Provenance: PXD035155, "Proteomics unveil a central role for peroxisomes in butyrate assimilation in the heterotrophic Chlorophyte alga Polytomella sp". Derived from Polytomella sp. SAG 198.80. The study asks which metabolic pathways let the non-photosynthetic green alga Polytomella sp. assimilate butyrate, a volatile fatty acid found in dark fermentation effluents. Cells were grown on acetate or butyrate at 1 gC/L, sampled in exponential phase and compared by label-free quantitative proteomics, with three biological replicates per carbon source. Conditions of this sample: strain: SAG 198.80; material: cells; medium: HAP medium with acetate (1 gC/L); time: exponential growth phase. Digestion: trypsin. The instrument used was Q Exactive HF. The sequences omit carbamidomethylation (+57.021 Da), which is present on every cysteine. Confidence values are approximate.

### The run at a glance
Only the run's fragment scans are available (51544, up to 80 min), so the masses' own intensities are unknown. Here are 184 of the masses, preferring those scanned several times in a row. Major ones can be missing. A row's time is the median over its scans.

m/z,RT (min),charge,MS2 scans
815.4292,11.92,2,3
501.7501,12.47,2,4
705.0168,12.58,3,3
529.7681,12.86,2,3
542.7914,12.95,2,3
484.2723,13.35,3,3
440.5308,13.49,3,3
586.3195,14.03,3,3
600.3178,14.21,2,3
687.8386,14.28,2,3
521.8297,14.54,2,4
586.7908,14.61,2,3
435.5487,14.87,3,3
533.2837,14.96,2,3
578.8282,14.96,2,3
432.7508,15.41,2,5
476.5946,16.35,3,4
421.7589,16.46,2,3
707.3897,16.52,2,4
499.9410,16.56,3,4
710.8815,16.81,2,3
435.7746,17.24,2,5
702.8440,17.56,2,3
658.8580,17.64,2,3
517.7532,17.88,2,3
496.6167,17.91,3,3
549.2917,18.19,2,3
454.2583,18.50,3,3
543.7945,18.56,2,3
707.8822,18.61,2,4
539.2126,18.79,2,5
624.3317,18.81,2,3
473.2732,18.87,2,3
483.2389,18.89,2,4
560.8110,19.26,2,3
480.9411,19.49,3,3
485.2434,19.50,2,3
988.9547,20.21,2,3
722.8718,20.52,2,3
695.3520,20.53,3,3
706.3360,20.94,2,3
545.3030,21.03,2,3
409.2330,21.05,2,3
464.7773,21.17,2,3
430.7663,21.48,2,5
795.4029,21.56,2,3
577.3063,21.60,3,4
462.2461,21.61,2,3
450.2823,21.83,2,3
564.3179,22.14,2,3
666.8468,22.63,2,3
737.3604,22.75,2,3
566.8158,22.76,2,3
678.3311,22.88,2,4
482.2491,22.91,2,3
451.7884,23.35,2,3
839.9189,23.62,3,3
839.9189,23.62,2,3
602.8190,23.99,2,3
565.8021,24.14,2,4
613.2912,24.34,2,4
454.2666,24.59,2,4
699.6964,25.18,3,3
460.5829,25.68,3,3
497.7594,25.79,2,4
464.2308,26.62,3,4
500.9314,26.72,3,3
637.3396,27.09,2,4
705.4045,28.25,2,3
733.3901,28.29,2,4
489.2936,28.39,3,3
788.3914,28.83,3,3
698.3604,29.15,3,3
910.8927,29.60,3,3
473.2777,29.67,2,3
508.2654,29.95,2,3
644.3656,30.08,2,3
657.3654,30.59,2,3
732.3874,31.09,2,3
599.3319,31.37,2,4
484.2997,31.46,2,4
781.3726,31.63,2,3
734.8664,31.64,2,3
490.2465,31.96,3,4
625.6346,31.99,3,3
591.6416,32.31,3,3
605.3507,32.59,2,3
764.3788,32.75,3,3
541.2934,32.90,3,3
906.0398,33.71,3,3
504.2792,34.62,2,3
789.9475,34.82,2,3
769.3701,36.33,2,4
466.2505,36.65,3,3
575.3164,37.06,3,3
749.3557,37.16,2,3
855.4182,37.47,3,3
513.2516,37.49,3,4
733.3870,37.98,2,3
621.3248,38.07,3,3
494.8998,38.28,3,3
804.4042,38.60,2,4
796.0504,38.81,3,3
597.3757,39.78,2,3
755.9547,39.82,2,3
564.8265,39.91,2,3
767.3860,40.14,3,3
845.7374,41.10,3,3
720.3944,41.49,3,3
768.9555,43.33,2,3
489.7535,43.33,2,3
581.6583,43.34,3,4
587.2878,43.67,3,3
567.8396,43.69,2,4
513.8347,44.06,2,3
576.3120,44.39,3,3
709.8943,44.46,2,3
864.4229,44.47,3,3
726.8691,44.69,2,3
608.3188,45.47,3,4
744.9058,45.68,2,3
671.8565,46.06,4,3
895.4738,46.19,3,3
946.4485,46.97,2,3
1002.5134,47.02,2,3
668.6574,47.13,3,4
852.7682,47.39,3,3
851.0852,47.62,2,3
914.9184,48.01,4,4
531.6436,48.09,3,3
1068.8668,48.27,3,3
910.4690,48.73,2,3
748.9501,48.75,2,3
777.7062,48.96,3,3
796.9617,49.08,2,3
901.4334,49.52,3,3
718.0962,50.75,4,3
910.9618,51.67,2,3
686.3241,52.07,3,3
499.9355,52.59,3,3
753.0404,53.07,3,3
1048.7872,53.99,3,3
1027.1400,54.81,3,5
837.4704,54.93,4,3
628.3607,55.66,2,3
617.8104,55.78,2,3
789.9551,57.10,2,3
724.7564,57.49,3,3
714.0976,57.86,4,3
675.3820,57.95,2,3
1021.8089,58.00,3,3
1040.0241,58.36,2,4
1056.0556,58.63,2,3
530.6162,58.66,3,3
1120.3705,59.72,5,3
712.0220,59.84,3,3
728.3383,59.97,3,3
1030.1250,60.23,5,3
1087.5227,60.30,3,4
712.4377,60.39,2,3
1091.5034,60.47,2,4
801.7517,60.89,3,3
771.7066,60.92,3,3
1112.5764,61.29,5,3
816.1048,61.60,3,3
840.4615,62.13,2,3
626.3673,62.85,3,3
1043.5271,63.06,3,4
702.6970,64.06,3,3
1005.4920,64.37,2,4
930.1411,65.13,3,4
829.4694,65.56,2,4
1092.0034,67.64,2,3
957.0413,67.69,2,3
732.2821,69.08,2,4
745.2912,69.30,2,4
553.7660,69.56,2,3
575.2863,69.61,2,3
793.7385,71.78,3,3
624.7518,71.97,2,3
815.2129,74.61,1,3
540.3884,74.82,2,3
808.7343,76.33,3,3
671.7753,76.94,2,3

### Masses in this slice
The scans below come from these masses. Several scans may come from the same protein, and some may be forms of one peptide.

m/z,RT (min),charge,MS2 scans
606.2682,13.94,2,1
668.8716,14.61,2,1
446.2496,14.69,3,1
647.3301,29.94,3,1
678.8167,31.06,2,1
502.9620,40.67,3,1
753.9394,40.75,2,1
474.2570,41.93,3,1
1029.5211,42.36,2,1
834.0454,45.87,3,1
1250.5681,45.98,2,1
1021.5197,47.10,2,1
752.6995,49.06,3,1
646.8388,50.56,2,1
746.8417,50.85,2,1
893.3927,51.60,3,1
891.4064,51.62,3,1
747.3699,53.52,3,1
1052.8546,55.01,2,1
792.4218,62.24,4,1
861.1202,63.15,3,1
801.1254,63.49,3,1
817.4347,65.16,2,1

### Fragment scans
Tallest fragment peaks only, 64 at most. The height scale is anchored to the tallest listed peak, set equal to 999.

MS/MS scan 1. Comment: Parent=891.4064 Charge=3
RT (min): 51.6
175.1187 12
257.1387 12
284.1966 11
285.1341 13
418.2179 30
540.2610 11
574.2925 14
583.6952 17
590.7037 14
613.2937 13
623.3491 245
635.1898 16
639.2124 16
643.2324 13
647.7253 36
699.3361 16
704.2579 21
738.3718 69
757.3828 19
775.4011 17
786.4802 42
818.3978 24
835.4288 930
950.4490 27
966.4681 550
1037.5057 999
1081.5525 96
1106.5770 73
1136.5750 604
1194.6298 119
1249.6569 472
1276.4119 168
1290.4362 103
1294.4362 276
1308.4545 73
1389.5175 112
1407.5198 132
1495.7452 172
Peptide: GACGCESNTGDGAGILVAM(+15.99)PDTFLSR
Assignment confidence: 90%
Alternative assignments: none found
Labelled peaks:
- y1, 175.1187
- internal GIL, 284.1966
- y7^2, 418.2179
- y5, 623.3491
- b6, 635.1898
- y6, 738.3718
- y7-NH3, 818.3978
- y7, 835.4288
- b14, 1294.4362
- b15-H2O, 1389.5175
- b15, 1407.5198

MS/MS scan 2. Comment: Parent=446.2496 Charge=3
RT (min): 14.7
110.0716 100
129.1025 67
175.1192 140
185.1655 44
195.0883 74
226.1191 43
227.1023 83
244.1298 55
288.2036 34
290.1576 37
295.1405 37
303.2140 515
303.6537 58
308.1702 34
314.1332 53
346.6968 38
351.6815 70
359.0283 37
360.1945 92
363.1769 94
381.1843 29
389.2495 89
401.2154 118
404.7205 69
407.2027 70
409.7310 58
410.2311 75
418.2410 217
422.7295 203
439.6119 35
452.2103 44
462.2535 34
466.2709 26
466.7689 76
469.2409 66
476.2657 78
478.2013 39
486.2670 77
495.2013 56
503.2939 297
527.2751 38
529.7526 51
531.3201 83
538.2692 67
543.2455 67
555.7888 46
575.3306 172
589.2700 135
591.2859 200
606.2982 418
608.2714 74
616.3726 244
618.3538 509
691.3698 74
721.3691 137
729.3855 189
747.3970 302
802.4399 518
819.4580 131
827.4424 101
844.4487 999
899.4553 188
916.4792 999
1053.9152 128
Peptide: LLGHNGEINTLR
Assignment confidence: 99%
Alternative assignments: none found
Labelled peaks:
- immonium H, 110.0716
- y1, 175.1192
- y2, 288.2036
- internal LGH, 308.1702
- y3, 389.2495
- y4-NH3, 486.2670
- y4, 503.2939
- y9^2, 527.2751
- y10^2, 555.7888
- y5, 616.3726
- b7, 721.3691
- y7, 802.4399
- y8-NH3, 899.4553
- y8, 916.4792

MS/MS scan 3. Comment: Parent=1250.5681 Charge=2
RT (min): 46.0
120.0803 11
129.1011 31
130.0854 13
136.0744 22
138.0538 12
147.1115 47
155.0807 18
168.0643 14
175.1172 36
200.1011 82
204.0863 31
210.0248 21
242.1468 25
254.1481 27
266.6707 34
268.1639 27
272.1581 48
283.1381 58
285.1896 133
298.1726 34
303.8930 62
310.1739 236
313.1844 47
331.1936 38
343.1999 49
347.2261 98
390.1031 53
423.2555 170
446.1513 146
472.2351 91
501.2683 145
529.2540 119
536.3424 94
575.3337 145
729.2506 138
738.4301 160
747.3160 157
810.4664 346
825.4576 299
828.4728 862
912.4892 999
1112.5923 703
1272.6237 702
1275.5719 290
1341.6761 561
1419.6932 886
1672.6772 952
Peptide: AAGITDNDCYFCSLSSTTLIYK
Assignment confidence: 99%
Alternative assignments: none found
Labelled peaks:
- immonium F, 120.0803
- y1-H2O, 129.1011
- y1-NH3, 130.0854
- immonium Y, 136.0744
- y1, 147.1115
- b3, 200.1011
- internal AGI, 242.1468
- internal GIT-H2O, 254.1481
- internal GIT, 272.1581
- a4, 285.1896
- y2, 310.1739
- b4, 313.1844
- internal NDC, 390.1031
- y3, 423.2555
- b6, 529.2540
- y4, 536.3424
- y6, 738.4301
- y7, 825.4576
- y8, 912.4892
- y10, 1112.5923
- y11, 1272.6237
- y12, 1419.6932

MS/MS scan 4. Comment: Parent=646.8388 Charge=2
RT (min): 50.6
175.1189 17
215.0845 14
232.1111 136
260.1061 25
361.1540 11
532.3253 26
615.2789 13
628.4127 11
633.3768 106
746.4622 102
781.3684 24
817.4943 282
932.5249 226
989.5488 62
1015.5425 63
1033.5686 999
Peptide: CVTDALTMLIR
Assignment confidence: 99%
Alternative assignments: none found
Labelled peaks:
- y1, 175.1189
- a2, 232.1111
- b2, 260.1061
- b3, 361.1540
- y4, 532.3253
- y5, 633.3768
- y6, 746.4622
- y7, 817.4943
- y8, 932.5249
- y9, 1033.5686

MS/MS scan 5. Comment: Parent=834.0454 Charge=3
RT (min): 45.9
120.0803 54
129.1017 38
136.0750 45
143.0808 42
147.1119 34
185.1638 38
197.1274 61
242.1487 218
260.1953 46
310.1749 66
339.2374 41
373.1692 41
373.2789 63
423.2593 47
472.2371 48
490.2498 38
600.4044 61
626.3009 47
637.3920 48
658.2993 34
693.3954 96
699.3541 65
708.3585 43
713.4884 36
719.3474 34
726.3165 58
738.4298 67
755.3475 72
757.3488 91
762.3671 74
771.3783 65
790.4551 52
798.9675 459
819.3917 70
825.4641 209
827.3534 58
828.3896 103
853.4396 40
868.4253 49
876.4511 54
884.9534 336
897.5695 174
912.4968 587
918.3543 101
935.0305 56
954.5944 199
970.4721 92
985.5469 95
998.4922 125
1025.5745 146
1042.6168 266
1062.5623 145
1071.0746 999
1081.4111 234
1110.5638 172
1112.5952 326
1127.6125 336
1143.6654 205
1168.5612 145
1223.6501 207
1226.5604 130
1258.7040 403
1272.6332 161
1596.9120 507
The same neutral mass as scan 3, at another charge and at about the same time. Shared peaks include scan 3's y1, y2, y3, y6, y7, y8, y10 and y11.
Peptide: AAGITDNDCYFCSLSSTTLIYK
Assignment confidence: 99%
Alternative assignments: none found
Labelled peaks:
- immonium F, 120.0803
- y1-H2O, 129.1017
- immonium Y, 136.0750
- b2, 143.0808
- y1, 147.1119
- internal AGI, 242.1487
- y2, 310.1749
- y3, 423.2593
- y5, 637.3920
- y6, 738.4298
- y7, 825.4641
- p-NH3^3, 828.3896
- y8, 912.4968
- b9, 918.3543
- y9, 1025.5745
- b10, 1081.4111
- y10, 1112.5952
- y11, 1272.6332

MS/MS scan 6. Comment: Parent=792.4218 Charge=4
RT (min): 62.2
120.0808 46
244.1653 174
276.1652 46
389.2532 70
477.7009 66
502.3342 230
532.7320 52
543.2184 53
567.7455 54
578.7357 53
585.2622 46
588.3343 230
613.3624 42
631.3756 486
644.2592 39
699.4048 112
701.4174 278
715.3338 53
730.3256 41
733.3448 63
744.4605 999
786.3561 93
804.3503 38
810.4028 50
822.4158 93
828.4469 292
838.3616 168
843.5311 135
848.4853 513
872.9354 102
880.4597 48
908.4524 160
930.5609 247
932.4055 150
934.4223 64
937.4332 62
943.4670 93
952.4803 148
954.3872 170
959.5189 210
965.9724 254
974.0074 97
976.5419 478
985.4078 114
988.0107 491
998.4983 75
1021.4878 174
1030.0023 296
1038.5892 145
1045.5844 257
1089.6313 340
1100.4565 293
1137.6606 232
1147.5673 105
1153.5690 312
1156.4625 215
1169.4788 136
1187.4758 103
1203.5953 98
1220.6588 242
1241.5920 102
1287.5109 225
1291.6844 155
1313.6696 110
Peptide: DTLQKLEPIVPVHSSDSGAFDSVLELLTR
Assignment confidence: 99%
Alternative assignments: none found
Labelled peaks:
- immonium F, 120.0808
- y2, 276.1652
- y3, 389.2532
- y4, 502.3342
- y5-H2O, 613.3624
- y5, 631.3756
- b6, 699.4048
- y6, 744.4605
- b7, 828.4469
- y7, 843.5311
- b16^2, 880.4597
- y17-H2O^2, 908.4524
- y8, 930.5609
- b18^2, 952.4803
- b19^2, 988.0107
- b9, 1038.5892
- y9, 1045.5844
- b10, 1137.6606
- b22-H2O^2, 1153.5690
- b23-NH3^2, 1203.5953

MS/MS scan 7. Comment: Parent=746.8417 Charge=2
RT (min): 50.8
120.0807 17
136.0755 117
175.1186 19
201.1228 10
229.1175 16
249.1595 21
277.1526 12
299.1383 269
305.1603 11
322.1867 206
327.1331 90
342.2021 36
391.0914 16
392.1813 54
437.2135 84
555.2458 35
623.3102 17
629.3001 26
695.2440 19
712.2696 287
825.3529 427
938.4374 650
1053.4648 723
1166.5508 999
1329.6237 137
Peptide: YYLDLLCDDFR
Assignment confidence: 99%
Alternative assignments: none found
Labelled peaks:
- immonium F, 120.0807
- immonium Y, 136.0755
- y1, 175.1186
- internal LD-CO, 201.1228
- internal LD, 229.1175
- internal YL-CO, 249.1595
- internal YL, 277.1526
- a2, 299.1383
- y2-NH3, 305.1603
- y2, 322.1867
- b2, 327.1331
- internal LDL, 342.2021
- internal CDD, 391.0914
- internal YLD, 392.1813
- y3, 437.2135
- b4, 555.2458
- y5-NH3, 695.2440
- y5, 712.2696
- y6, 825.3529
- y7, 938.4374
- y8, 1053.4648
- y9, 1166.5508
- y10, 1329.6237

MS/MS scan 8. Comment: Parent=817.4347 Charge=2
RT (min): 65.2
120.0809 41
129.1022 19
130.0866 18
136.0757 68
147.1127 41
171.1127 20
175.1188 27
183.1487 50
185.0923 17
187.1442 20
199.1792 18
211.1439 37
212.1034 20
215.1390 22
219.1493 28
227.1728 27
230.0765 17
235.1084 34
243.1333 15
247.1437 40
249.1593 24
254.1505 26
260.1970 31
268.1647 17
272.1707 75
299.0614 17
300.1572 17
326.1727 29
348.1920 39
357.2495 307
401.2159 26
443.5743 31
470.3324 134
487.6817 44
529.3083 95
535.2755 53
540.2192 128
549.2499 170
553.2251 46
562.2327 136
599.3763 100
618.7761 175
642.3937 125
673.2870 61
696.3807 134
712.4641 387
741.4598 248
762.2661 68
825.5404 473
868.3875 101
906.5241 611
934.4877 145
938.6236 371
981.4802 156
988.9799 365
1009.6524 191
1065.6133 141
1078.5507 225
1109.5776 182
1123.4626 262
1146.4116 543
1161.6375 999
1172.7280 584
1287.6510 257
Peptide: unknown

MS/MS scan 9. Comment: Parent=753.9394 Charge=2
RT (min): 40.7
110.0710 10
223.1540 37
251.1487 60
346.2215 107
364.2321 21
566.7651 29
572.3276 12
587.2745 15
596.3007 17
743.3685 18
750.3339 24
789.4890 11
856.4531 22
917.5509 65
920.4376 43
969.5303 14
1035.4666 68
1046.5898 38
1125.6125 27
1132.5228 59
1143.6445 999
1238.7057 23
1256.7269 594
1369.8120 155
Peptide: HLLPEQQLFILR
Assignment confidence: 99%
Alternative assignments: none found
Labelled peaks:
- immonium H, 110.0710
- a2, 223.1540
- b2, 251.1487
- b3-H2O, 346.2215
- b3, 364.2321
- y9^2, 572.3276
- internal PEQQL, 596.3007
- internal PEQQLF, 743.3685
- y6, 789.4890
- y7, 917.5509
- y8, 1046.5898
- y9, 1143.6445
- y10, 1256.7269
- y11, 1369.8120

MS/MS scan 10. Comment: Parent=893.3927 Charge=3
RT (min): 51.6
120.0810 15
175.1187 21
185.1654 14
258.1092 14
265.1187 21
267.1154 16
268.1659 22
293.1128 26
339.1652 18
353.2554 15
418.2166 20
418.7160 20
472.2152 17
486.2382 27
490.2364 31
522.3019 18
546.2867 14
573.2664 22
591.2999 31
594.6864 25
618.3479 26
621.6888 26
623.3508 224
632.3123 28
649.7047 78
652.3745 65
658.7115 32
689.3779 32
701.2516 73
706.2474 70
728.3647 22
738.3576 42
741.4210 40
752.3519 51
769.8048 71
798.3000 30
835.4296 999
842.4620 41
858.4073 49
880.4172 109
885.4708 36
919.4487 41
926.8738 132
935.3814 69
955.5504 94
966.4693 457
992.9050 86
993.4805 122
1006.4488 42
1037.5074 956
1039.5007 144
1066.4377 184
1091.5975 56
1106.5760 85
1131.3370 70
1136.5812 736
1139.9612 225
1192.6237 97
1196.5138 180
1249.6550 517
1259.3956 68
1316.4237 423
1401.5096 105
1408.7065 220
Peptide: GACGCESNTGDGAGILVAMPDTFLSR + a sodium ion in place of a proton (+21.982 Da) (site open)
Assignment confidence: 40%
Alternative assignments: none of these 60%
Labelled peaks:
- immonium F, 120.0810
- y1, 175.1187
- y7^2, 418.2166
- y7^2 iso1, 418.7160
- y4, 522.3019
- y5, 623.3508
- y7, 835.4296
- y8, 966.4693
- y9, 1037.5074
- b11, 1131.3370
- y10, 1136.5812
- y11, 1249.6550
- b13, 1259.3956
- b14, 1316.4237

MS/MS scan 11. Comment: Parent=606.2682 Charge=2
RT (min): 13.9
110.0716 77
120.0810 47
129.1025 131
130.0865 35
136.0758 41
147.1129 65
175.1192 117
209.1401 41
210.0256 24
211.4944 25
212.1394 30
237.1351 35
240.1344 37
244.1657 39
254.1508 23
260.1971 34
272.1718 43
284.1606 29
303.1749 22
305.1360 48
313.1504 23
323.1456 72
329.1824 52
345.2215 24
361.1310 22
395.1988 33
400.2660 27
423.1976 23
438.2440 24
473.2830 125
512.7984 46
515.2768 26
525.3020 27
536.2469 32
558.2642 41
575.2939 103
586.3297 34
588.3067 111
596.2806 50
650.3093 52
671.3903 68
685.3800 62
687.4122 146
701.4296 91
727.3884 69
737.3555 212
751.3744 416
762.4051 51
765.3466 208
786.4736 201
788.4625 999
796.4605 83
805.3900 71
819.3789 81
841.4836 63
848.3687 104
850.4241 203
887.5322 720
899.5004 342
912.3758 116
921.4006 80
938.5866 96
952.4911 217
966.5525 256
Peptide: EGIM(+15.99)DCTELK
Assignment confidence: 90%
Alternative assignments: none found
Labelled peaks:
- y1-H2O, 129.1025
- y1-NH3, 130.0865
- y1, 147.1129
- y2, 260.1971
- y6, 765.3466
- y7, 912.3758
Likely also present: NAHVSGSVIGIR [z=2] - y1 175.1192, b3 323.1456, y7 701.4296, y8 788.4625, y9 887.5322

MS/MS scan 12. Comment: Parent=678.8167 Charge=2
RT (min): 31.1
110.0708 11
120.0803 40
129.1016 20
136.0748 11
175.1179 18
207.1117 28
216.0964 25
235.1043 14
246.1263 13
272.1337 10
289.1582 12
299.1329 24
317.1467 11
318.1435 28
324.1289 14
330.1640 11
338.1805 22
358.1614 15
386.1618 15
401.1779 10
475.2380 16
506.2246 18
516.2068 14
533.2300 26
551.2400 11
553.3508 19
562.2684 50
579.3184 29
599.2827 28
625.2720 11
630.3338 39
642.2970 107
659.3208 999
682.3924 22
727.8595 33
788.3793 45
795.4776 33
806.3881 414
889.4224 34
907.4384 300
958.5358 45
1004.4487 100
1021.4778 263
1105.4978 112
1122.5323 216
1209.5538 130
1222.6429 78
Peptide: FSTNTFPSWNR
Assignment confidence: 99%
Alternative assignments: none found
Labelled peaks:
- immonium F, 120.0803
- y1, 175.1179
- a2, 207.1117
- internal TN, 216.0964
- b2, 235.1043
- y2-NH3, 272.1337
- y2, 289.1582
- b3-H2O, 318.1435
- y5^2, 330.1640
- y3, 475.2380
- b5-H2O, 533.2300
- b5, 551.2400
- y4, 562.2684
- y5-NH3, 642.2970
- y5, 659.3208
- y6-H2O, 788.3793
- y6, 806.3881
- y7-H2O, 889.4224
- y7, 907.4384
- y8-NH3, 1004.4487
- y8, 1021.4778
- y9-NH3, 1105.4978
- y9, 1122.5323
- y10, 1209.5538

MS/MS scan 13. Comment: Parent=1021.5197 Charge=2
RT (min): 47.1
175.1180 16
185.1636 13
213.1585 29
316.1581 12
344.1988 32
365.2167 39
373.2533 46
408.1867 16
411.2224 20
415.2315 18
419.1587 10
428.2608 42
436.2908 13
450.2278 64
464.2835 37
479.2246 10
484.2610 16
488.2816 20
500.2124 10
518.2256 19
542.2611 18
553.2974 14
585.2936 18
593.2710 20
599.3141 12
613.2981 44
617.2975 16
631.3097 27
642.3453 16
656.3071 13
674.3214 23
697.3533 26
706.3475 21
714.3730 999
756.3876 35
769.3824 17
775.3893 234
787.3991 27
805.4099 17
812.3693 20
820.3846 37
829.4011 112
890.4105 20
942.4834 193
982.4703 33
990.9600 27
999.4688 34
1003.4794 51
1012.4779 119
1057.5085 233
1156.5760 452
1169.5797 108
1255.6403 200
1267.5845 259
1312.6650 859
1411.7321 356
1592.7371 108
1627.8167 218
Peptide: VIMASEVGVVDIDPEDVVR
Assignment confidence: 99%
Alternative assignments: none found
Labelled peaks:
- y1, 175.1180
- a2, 185.1636
- b2, 213.1585
- b3, 344.1988
- y3, 373.2533
- b4, 415.2315
- internal MASE, 419.1587
- b5-H2O, 484.2610
- y4, 488.2816
- y5-H2O, 599.3141
- b6-H2O, 613.2981
- b6, 631.3097
- y6-NH3, 697.3533
- y6, 714.3730
- b8-H2O, 769.3824
- b8, 787.3991
- y15-H2O^2, 805.4099
- y7-NH3, 812.3693
- y7, 829.4011
- y8, 942.4834
- y9, 1057.5085
- y10, 1156.5760
- y11, 1255.6403
- y12, 1312.6650
- y13, 1411.7321
- y15, 1627.8167

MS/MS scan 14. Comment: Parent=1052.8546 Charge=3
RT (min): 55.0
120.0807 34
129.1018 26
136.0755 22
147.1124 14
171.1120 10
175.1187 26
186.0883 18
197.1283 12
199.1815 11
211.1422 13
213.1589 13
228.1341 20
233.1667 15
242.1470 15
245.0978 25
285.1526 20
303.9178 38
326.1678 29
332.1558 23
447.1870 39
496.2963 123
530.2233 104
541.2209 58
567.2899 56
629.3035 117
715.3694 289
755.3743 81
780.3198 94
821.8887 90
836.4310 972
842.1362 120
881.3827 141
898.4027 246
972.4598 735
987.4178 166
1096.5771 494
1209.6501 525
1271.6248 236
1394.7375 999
Peptide: EEQHFNLPM(+15.99)LGDYAVGQLFLPQDAHLR as its M+2 isotope
Assignment confidence: 90%
Alternative assignments: none found
Labelled peaks:
- immonium F, 120.0807
- immonium Y, 136.0755
- internal LG, 171.1120
- y1, 175.1187
- internal LP, 211.1422
- internal NL, 228.1341
- internal QL, 242.1470
- internal VGQ, 285.1526
- y4, 496.2963
- internal PM(+15.99)LGD, 530.2233
- y7, 836.4310
- b7-NH3, 881.3827
- b7, 898.4027
- y9, 1096.5771
- y10, 1209.6501
- y12, 1394.7375

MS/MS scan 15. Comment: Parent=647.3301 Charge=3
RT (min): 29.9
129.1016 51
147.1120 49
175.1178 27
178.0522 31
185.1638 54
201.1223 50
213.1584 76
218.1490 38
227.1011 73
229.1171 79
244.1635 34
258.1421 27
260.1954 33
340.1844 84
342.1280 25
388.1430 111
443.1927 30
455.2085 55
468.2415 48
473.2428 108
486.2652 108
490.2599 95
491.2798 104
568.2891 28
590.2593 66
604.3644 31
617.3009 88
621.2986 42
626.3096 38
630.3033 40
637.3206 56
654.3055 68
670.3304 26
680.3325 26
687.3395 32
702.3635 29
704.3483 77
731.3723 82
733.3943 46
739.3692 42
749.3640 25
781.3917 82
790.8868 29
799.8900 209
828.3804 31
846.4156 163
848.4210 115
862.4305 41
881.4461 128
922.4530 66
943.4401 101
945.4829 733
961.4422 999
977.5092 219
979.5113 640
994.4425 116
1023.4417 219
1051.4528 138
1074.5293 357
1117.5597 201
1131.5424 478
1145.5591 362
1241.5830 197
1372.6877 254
Peptide: IDLPELQGEPDEISKEK
Assignment confidence: 99%
Alternative assignments: none found
Labelled peaks:
- y1-H2O, 129.1016
- y1, 147.1120
- a2, 201.1223
- b2, 229.1171
- y2-H2O, 258.1421
- internal LPE, 340.1844
- internal EPD, 342.1280
- internal DLPE, 455.2085
- internal PELQ, 468.2415
- y8^2, 473.2428
- y4, 491.2798
- b5, 568.2891
- y5, 604.3644
- y11-H2O^2, 621.2986
- y11^2, 630.3033
- internal PELQGE, 654.3055
- y6, 733.3943
- y14-H2O^2, 790.8868
- y14^2, 799.8900
- y7, 848.4210
- y8, 945.4829
- y9, 1074.5293
- y10, 1131.5424
- y11-H2O, 1241.5830
- y12, 1372.6877

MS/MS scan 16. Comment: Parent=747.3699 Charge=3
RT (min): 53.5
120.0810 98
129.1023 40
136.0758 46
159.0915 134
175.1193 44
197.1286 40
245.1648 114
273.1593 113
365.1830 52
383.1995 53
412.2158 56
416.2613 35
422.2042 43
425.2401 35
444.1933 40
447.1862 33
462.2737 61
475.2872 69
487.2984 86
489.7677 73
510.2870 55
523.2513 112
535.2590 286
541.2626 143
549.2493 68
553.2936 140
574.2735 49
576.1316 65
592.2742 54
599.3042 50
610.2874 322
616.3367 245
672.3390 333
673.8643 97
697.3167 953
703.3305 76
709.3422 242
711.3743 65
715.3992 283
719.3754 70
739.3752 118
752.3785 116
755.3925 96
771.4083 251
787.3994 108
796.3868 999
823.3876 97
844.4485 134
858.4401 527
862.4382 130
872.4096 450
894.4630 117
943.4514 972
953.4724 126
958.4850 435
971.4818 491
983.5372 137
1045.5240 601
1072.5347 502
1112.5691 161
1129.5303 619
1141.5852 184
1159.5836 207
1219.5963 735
Peptide: SALGTEPVVEQWFVSSTGSMK
Assignment confidence: 90%
Alternative assignments: none found
Labelled peaks:
- immonium F, 120.0810
- y1-H2O, 129.1023
- immonium W, 159.0915
- y3, 365.1830
- b5-H2O, 412.2158
- y4, 422.2042
- internal EPVV, 425.2401
- y5, 523.2513
- b6-H2O, 541.2626
- internal PVVEQ, 553.2936
- y6-H2O, 592.2742
- y6, 610.2874
- y7, 697.3167
- internal PVVEQW, 739.3752
- b8, 755.3925
- y8, 796.3868
- y9, 943.4514
- y10, 1129.5303

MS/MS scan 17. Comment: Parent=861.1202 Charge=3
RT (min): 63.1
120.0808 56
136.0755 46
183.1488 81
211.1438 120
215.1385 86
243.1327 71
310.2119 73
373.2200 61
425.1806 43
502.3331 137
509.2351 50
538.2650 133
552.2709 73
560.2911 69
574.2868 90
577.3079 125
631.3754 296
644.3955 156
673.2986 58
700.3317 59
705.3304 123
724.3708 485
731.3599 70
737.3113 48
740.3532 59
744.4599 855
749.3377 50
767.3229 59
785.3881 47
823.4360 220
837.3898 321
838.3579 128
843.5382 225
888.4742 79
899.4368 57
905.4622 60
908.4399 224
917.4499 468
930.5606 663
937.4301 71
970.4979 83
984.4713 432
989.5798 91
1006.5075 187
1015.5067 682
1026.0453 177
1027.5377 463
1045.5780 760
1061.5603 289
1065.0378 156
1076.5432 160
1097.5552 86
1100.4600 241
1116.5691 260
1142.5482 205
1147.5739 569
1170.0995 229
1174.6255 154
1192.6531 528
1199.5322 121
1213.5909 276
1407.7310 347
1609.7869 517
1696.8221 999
Against scan 6, this peptide measures about 585.32 Da lighter. The peaks in common include scan 6's y4, y5, y6, y7, y8 and y9. Shifted by that mass: scan 6's b7 to 243.1327 (b2 here).
Peptide: LEPIVPVHSSDSGAFDSVLELLTR
Assignment confidence: 99%
Alternative assignments: none found
Labelled peaks:
- immonium F, 120.0808
- internal PI-CO, 183.1488
- internal PI, 211.1438
- a2, 215.1385
- b2, 243.1327
- internal PIV, 310.2119
- y4, 502.3331
- y5, 631.3754
- y6, 744.4599
- y7, 843.5382
- y17-H2O^2, 908.4399
- y17^2, 917.4499
- y8, 930.5606
- y19-H2O^2, 1006.5075
- y19^2, 1015.5067
- y9, 1045.5780
- y20^2, 1065.0378
- y22^2, 1170.0995
- b11, 1174.6255
- y10, 1192.6531
- y13, 1407.7310
- y15, 1609.7869
- y16, 1696.8221

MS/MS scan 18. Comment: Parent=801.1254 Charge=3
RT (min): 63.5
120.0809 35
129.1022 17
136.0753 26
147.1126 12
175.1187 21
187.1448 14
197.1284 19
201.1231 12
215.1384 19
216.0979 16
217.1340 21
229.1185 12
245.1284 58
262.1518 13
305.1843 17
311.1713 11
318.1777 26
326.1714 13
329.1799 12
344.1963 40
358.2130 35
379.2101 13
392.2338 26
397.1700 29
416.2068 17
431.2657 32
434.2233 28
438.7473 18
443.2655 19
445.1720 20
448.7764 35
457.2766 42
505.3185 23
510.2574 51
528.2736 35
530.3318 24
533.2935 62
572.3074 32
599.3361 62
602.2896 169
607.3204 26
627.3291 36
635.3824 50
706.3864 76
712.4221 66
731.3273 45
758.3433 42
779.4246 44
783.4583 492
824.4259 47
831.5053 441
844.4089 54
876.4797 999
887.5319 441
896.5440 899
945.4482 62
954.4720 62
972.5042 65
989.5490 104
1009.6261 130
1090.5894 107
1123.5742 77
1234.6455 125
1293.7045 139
Peptide: KLEEVIAILASGSTLPFVVESAK
Assignment confidence: 99%
Alternative assignments: none found
Labelled peaks:
- immonium F, 120.0809
- y1-H2O, 129.1022
- y1, 147.1126
- internal TL-CO, 187.1448
- internal TL-H2O, 197.1284
- y2-NH3, 201.1231
- internal TL, 215.1384
- internal ASG, 216.0979
- internal PF-CO, 217.1340
- internal EV, 229.1185
- internal PF, 245.1284
- y3, 305.1843
- internal LASG, 329.1799
- internal PFV, 344.1963
- internal LPF, 358.2130
- b7^2, 392.2338
- y4-H2O, 416.2068
- y4, 434.2233
- y8^2, 438.7473
- internal PFVV, 443.2655
- b8^2, 448.7764
- internal LPFV, 457.2766
- b9^2, 505.3185
- y5, 533.2935
- internal PFVVE, 572.3074
- b5, 599.3361
- b6, 712.4221
- y7, 779.4246
- b7, 783.4583
- y8, 876.4797
- b8, 896.5440
- y9, 989.5490
- b9, 1009.6261
- y12, 1234.6455

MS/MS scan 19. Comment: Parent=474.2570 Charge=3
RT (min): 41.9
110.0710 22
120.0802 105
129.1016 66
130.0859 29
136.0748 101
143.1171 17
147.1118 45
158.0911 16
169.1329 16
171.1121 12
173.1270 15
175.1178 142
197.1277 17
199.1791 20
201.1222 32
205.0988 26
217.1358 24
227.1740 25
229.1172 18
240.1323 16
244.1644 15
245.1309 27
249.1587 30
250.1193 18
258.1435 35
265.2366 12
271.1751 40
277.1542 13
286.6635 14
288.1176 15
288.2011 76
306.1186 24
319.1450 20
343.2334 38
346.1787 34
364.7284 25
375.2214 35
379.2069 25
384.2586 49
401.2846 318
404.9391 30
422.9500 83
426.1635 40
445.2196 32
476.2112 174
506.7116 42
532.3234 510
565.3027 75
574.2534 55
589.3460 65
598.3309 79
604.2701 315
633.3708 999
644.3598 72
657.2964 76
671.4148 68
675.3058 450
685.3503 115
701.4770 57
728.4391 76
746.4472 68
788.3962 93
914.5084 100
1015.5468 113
Compared with scan 4, this peptide measures about 128.09 Da heavier. Recurring here: scan 4's y1, y4, y5 and y6.
Peptide: KCVTDALTMLIR
Assignment confidence: 99%
Alternative assignments: none found
Labelled peaks:
- y1-NH3, 158.0911
- internal VT-CO, 173.1270
- y1, 175.1178
- internal LI-CO, 199.1791
- internal VT, 201.1222
- internal LI, 227.1740
- b4^2, 245.1309
- y2-NH3, 271.1751
- internal TDA, 288.1176
- y2, 288.2011
- internal LTM, 346.1787
- y6-H2O^2, 364.7284
- y3-NH3, 384.2586
- y3, 401.2846
- b8^2, 445.2196
- y4, 532.3234
- b5, 604.2701
- y5, 633.3708
- b6-H2O, 657.2964
- b6, 675.3058
- y6-H2O, 728.4391
- y6, 746.4472
- b7, 788.3962
- y8-H2O, 914.5084
- y9-H2O, 1015.5468

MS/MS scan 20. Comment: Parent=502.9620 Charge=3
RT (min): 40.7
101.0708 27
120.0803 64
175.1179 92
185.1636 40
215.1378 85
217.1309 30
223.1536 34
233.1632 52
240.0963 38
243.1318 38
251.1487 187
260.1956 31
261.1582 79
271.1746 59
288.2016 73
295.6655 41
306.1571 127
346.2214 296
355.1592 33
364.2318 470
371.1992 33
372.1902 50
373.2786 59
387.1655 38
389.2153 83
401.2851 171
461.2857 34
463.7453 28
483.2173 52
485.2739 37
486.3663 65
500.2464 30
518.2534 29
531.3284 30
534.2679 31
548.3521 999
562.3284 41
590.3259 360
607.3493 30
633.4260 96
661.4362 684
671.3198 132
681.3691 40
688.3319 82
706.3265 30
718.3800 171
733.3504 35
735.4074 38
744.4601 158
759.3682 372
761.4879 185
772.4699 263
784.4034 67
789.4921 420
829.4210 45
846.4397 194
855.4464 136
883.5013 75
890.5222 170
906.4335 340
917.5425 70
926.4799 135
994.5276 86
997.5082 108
Same neutral mass as scan 9, at another charge and at about the same time. Recurring here: scan 9's b2, b3, y6 and y7.
Peptide: HLLPEQQLFILR
Assignment confidence: 99%
Alternative assignments: none found
Labelled peaks:
- immonium Q, 101.0708
- immonium F, 120.0803
- y1, 175.1179
- a2, 223.1536
- internal LF-CO, 233.1632
- b2, 251.1487
- internal LF, 261.1582
- y2-NH3, 271.1746
- y2, 288.2016
- b5^2, 295.6655
- b3-H2O, 346.2214
- internal PEQ, 355.1592
- b3, 364.2318
- internal QLF, 389.2153
- y3, 401.2851
- b4, 461.2857
- internal PEQQ, 483.2173
- y4-NH3, 531.3284
- y4, 548.3521
- a5, 562.3284
- b5, 590.3259
- y5, 661.4362
- b6, 718.3800
- y6-NH3, 772.4699
- y6, 789.4921
- b7-NH3, 829.4210
- b7, 846.4397
- y7, 917.5425

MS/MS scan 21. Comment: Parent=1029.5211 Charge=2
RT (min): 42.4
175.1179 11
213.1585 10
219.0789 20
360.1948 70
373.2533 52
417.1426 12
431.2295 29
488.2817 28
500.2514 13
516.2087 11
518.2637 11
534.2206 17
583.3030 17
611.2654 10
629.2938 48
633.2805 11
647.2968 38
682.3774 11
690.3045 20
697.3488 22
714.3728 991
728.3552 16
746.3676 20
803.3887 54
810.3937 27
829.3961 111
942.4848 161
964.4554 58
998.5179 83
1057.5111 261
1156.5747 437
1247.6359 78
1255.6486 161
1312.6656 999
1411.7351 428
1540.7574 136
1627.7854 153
Against scan 13, this peptide measures about 16.00 Da heavier. Recurring here: that scan's y7, y8, y9, y10, y11, y12, y13 and y15. Moved by the same mass: that scan's b3 to 360.1948, b4 to 431.2295, b6 to 647.2968, b8 to 803.3887.
Peptide: VIM(+15.99)ASEVGVVDIDPEDVVR
Assignment confidence: 99%
Alternative assignments: none found
Labelled peaks:
- y1, 175.1179
- b2, 213.1585
- internal M(+15.99)A, 219.0789
- b3, 360.1948
- y3, 373.2533
- b4, 431.2295
- y4, 488.2817
- b5-H2O, 500.2514
- b5, 518.2637
- b6-CH4SO, 583.3030
- b6-H2O, 629.2938
- b6, 647.2968
- b7-CH4SO, 682.3774
- y6-NH3, 697.3488
- y6, 714.3728
- b7-H2O, 728.3552
- b7, 746.3676
- b8, 803.3887
- y7, 829.3961
- y8, 942.4848
- y9, 1057.5111
- y10, 1156.5747
- y11, 1255.6486
- y12, 1312.6656
- y13, 1411.7351
- y14, 1540.7574
- y15, 1627.7854

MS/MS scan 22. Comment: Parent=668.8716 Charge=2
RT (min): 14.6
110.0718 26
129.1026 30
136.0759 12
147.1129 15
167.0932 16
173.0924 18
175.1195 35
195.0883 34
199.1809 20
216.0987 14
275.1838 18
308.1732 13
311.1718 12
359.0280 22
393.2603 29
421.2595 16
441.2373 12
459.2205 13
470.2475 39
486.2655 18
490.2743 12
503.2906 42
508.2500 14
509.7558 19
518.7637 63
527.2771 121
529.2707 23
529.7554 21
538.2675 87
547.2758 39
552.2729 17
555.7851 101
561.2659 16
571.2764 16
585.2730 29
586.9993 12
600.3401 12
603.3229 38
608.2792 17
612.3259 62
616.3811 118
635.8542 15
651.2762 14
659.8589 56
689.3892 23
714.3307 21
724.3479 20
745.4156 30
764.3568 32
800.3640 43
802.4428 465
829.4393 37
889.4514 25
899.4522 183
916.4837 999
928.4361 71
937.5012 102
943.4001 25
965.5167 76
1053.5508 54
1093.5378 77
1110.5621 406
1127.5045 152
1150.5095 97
The same neutral mass as scan 2, at another charge and at about the same time. Recurring here: that scan's y1, y4, y5, y7, y8, y9^2 and y10^2.
Peptide: LLGHNGEINTLR
Assignment confidence: 99%
Alternative assignments: none found
Labelled peaks:
- immonium H, 110.0718
- internal GH-CO, 167.0932
- y1, 175.1195
- internal GH, 195.0883
- a2, 199.1809
- internal NT, 216.0987
- internal LGH, 308.1732
- a4, 393.2603
- b4, 421.2595
- y4-NH3, 486.2655
- y4, 503.2906
- y9-NH3^2, 518.7637
- y9^2, 527.2771
- y10-NH3^2, 547.2758
- y10^2, 555.7851
- y11-H2O^2, 603.3229
- y11^2, 612.3259
- y5, 616.3811
- p-H2O^2, 659.8589
- y6, 745.4156
- y7, 802.4428
- y8-NH3, 899.4522
- y8, 916.4837
- y9, 1053.5508
- y10-NH3, 1093.5378
- y10, 1110.5621

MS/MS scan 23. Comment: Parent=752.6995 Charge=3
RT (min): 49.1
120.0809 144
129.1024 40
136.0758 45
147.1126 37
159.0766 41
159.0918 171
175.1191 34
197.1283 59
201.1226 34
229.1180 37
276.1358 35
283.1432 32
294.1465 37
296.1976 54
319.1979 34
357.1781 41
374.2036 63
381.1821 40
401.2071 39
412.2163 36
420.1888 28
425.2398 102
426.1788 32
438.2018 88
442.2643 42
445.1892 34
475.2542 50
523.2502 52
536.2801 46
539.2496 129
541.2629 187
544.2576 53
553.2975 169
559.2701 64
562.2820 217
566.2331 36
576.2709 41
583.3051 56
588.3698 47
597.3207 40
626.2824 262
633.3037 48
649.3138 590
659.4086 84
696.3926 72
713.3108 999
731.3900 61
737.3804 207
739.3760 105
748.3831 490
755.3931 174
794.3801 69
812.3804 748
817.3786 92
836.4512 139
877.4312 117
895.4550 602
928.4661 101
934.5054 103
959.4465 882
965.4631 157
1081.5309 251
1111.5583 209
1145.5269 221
Against scan 16, the neutral mass is about 15.99 Da heavier. Shared peaks include that scan's b8. Moved by the same mass: scan 16's y3 to 381.1821, y4 to 438.2018, y5 to 539.2496, y6 to 626.2824, y7 to 713.3108.
Peptide: SALGTEPVVEQWFVSSTGSM(+15.99)K
Assignment confidence: 99%
Alternative assignments: none found
Labelled peaks:
- immonium F, 120.0809
- y1-H2O, 129.1024
- y1, 147.1126
- b2, 159.0766
- immonium W, 159.0918
- internal PV, 197.1283
- internal VE-CO, 201.1226
- internal VE, 229.1180
- y2-H2O, 276.1358
- y2, 294.1465
- internal PVV, 296.1976
- internal VEQ, 357.1781
- y4-CH4SO, 374.2036
- y3, 381.1821
- b5-H2O, 412.2163
- y4-H2O, 420.1888
- internal EPVV, 425.2398
- y4, 438.2018
- y5, 539.2496
- b6-H2O, 541.2629
- internal PVVEQ, 553.2975
- b6, 559.2701
- y6-CH4SO, 562.2820
- y6, 626.2824
- y7-CH4SO, 649.3138
- y7, 713.3108
- b8-H2O, 737.3804
- internal PVVEQW, 739.3760
- y8-CH4SO, 748.3831
- b8, 755.3931
- y8-H2O, 794.3801
- y8, 812.3804
- b9-H2O, 836.4512
- y9-CH4SO, 895.4550
- y9, 959.4465
- y10-CH4SO, 1081.5309
- b11, 1111.5583
- y10, 1145.5269

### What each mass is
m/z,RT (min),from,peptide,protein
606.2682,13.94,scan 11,EGIM(+15.99)DCTELK,Glutamine amidotransferase type-2 domain-containing protein (A0A7S0VRE8)
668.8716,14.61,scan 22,LLGHNGEINTLR,Glutamine amidotransferase type-2 domain-containing protein (A0A7S0VRE8)
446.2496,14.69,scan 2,LLGHNGEINTLR,Glutamine amidotransferase type-2 domain-containing protein (A0A7S0VRE8)
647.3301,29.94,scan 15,IDLPELQGEPDEISKEK,Inosine triphosphate pyrophosphatase (A0A7S0YDA5)
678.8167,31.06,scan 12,FSTNTFPSWNR,Glutamine amidotransferase type-2 domain-containing protein (A0A7S0VRE8)
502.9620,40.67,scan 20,HLLPEQQLFILR,Glutamine amidotransferase type-2 domain-containing protein (A0A7S0VRE8)
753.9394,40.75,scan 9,HLLPEQQLFILR,Glutamine amidotransferase type-2 domain-containing protein (A0A7S0VRE8)
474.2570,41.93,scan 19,KCVTDALTMLIR,Glutamine amidotransferase type-2 domain-containing protein (A0A7S0VRE8)
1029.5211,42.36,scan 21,VIM(+15.99)ASEVGVVDIDPEDVVR,Glutamine amidotransferase type-2 domain-containing protein (A0A7S0VRE8)
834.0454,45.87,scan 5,AAGITDNDCYFCSLSSTTLIYK,Glutamine amidotransferase type-2 domain-containing protein (A0A7S0VRE8)
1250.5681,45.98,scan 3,AAGITDNDCYFCSLSSTTLIYK,Glutamine amidotransferase type-2 domain-containing protein (A0A7S0VRE8)
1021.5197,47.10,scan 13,VIMASEVGVVDIDPEDVVR,Glutamine amidotransferase type-2 domain-containing protein (A0A7S0VRE8)
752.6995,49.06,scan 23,SALGTEPVVEQWFVSSTGSM(+15.99)K,Glutamine amidotransferase type-2 domain-containing protein (A0A7S0VRE8)
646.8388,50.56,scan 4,CVTDALTMLIR,Glutamine amidotransferase type-2 domain-containing protein (A0A7S0VRE8)
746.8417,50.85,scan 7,YYLDLLCDDFR,Glutamine amidotransferase type-2 domain-containing protein (A0A7S0VRE8)
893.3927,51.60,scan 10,GACGCESNTGDGAGILVAMPDTFLSR + a sodium ion in place of a proton (+21.982 Da) (site open) (only a guess),"Glutamine amidotransferase type-2 domain-containing protein (A0A7S0VRE8), if the peptide is right"
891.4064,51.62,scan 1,GACGCESNTGDGAGILVAM(+15.99)PDTFLSR,Glutamine amidotransferase type-2 domain-containing protein (A0A7S0VRE8)
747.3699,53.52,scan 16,SALGTEPVVEQWFVSSTGSMK,Glutamine amidotransferase type-2 domain-containing protein (A0A7S0VRE8)
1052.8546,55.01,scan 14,EEQHFNLPM(+15.99)LGDYAVGQLFLPQDAHLR as its M+2 isotope,Glutamine amidotransferase type-2 domain-containing protein (A0A7S0VRE8)
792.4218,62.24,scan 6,DTLQKLEPIVPVHSSDSGAFDSVLELLTR,Glutamine amidotransferase type-2 domain-containing protein (A0A7S0VRE8)
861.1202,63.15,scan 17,LEPIVPVHSSDSGAFDSVLELLTR,Glutamine amidotransferase type-2 domain-containing protein (A0A7S0VRE8)
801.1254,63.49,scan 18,KLEEVIAILASGSTLPFVVESAK,Inosine triphosphate pyrophosphatase (A0A7S0YDA5)
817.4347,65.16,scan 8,no label,-

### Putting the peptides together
- Scans 1, 2, 3, 4, 5, 6, 7, 9, 11, 12, 13, 14, 16, 17, 19, 20, 21, 22 and 23: 14 peptides of Glutamine amidotransferase type-2 domain-containing protein (PPAR00522_LOCUS19650, A0A7S0VRE8, Polytomella parva). These scans cover residues 106-117, 122-147, 151-177, 211-243, 252-273, 284-294, 304-314, 320-331, 341-350, 354-382 and 459-477 of its 1701 residues. Scan 10 may belong here too.
- Scans 15 and 18: 2 peptides of Inosine triphosphate pyrophosphatase (PPAR00522_LOCUS6335, A0A7S0YDA5, Polytomella parva). These scans cover residues 19-58 of its 196 residues.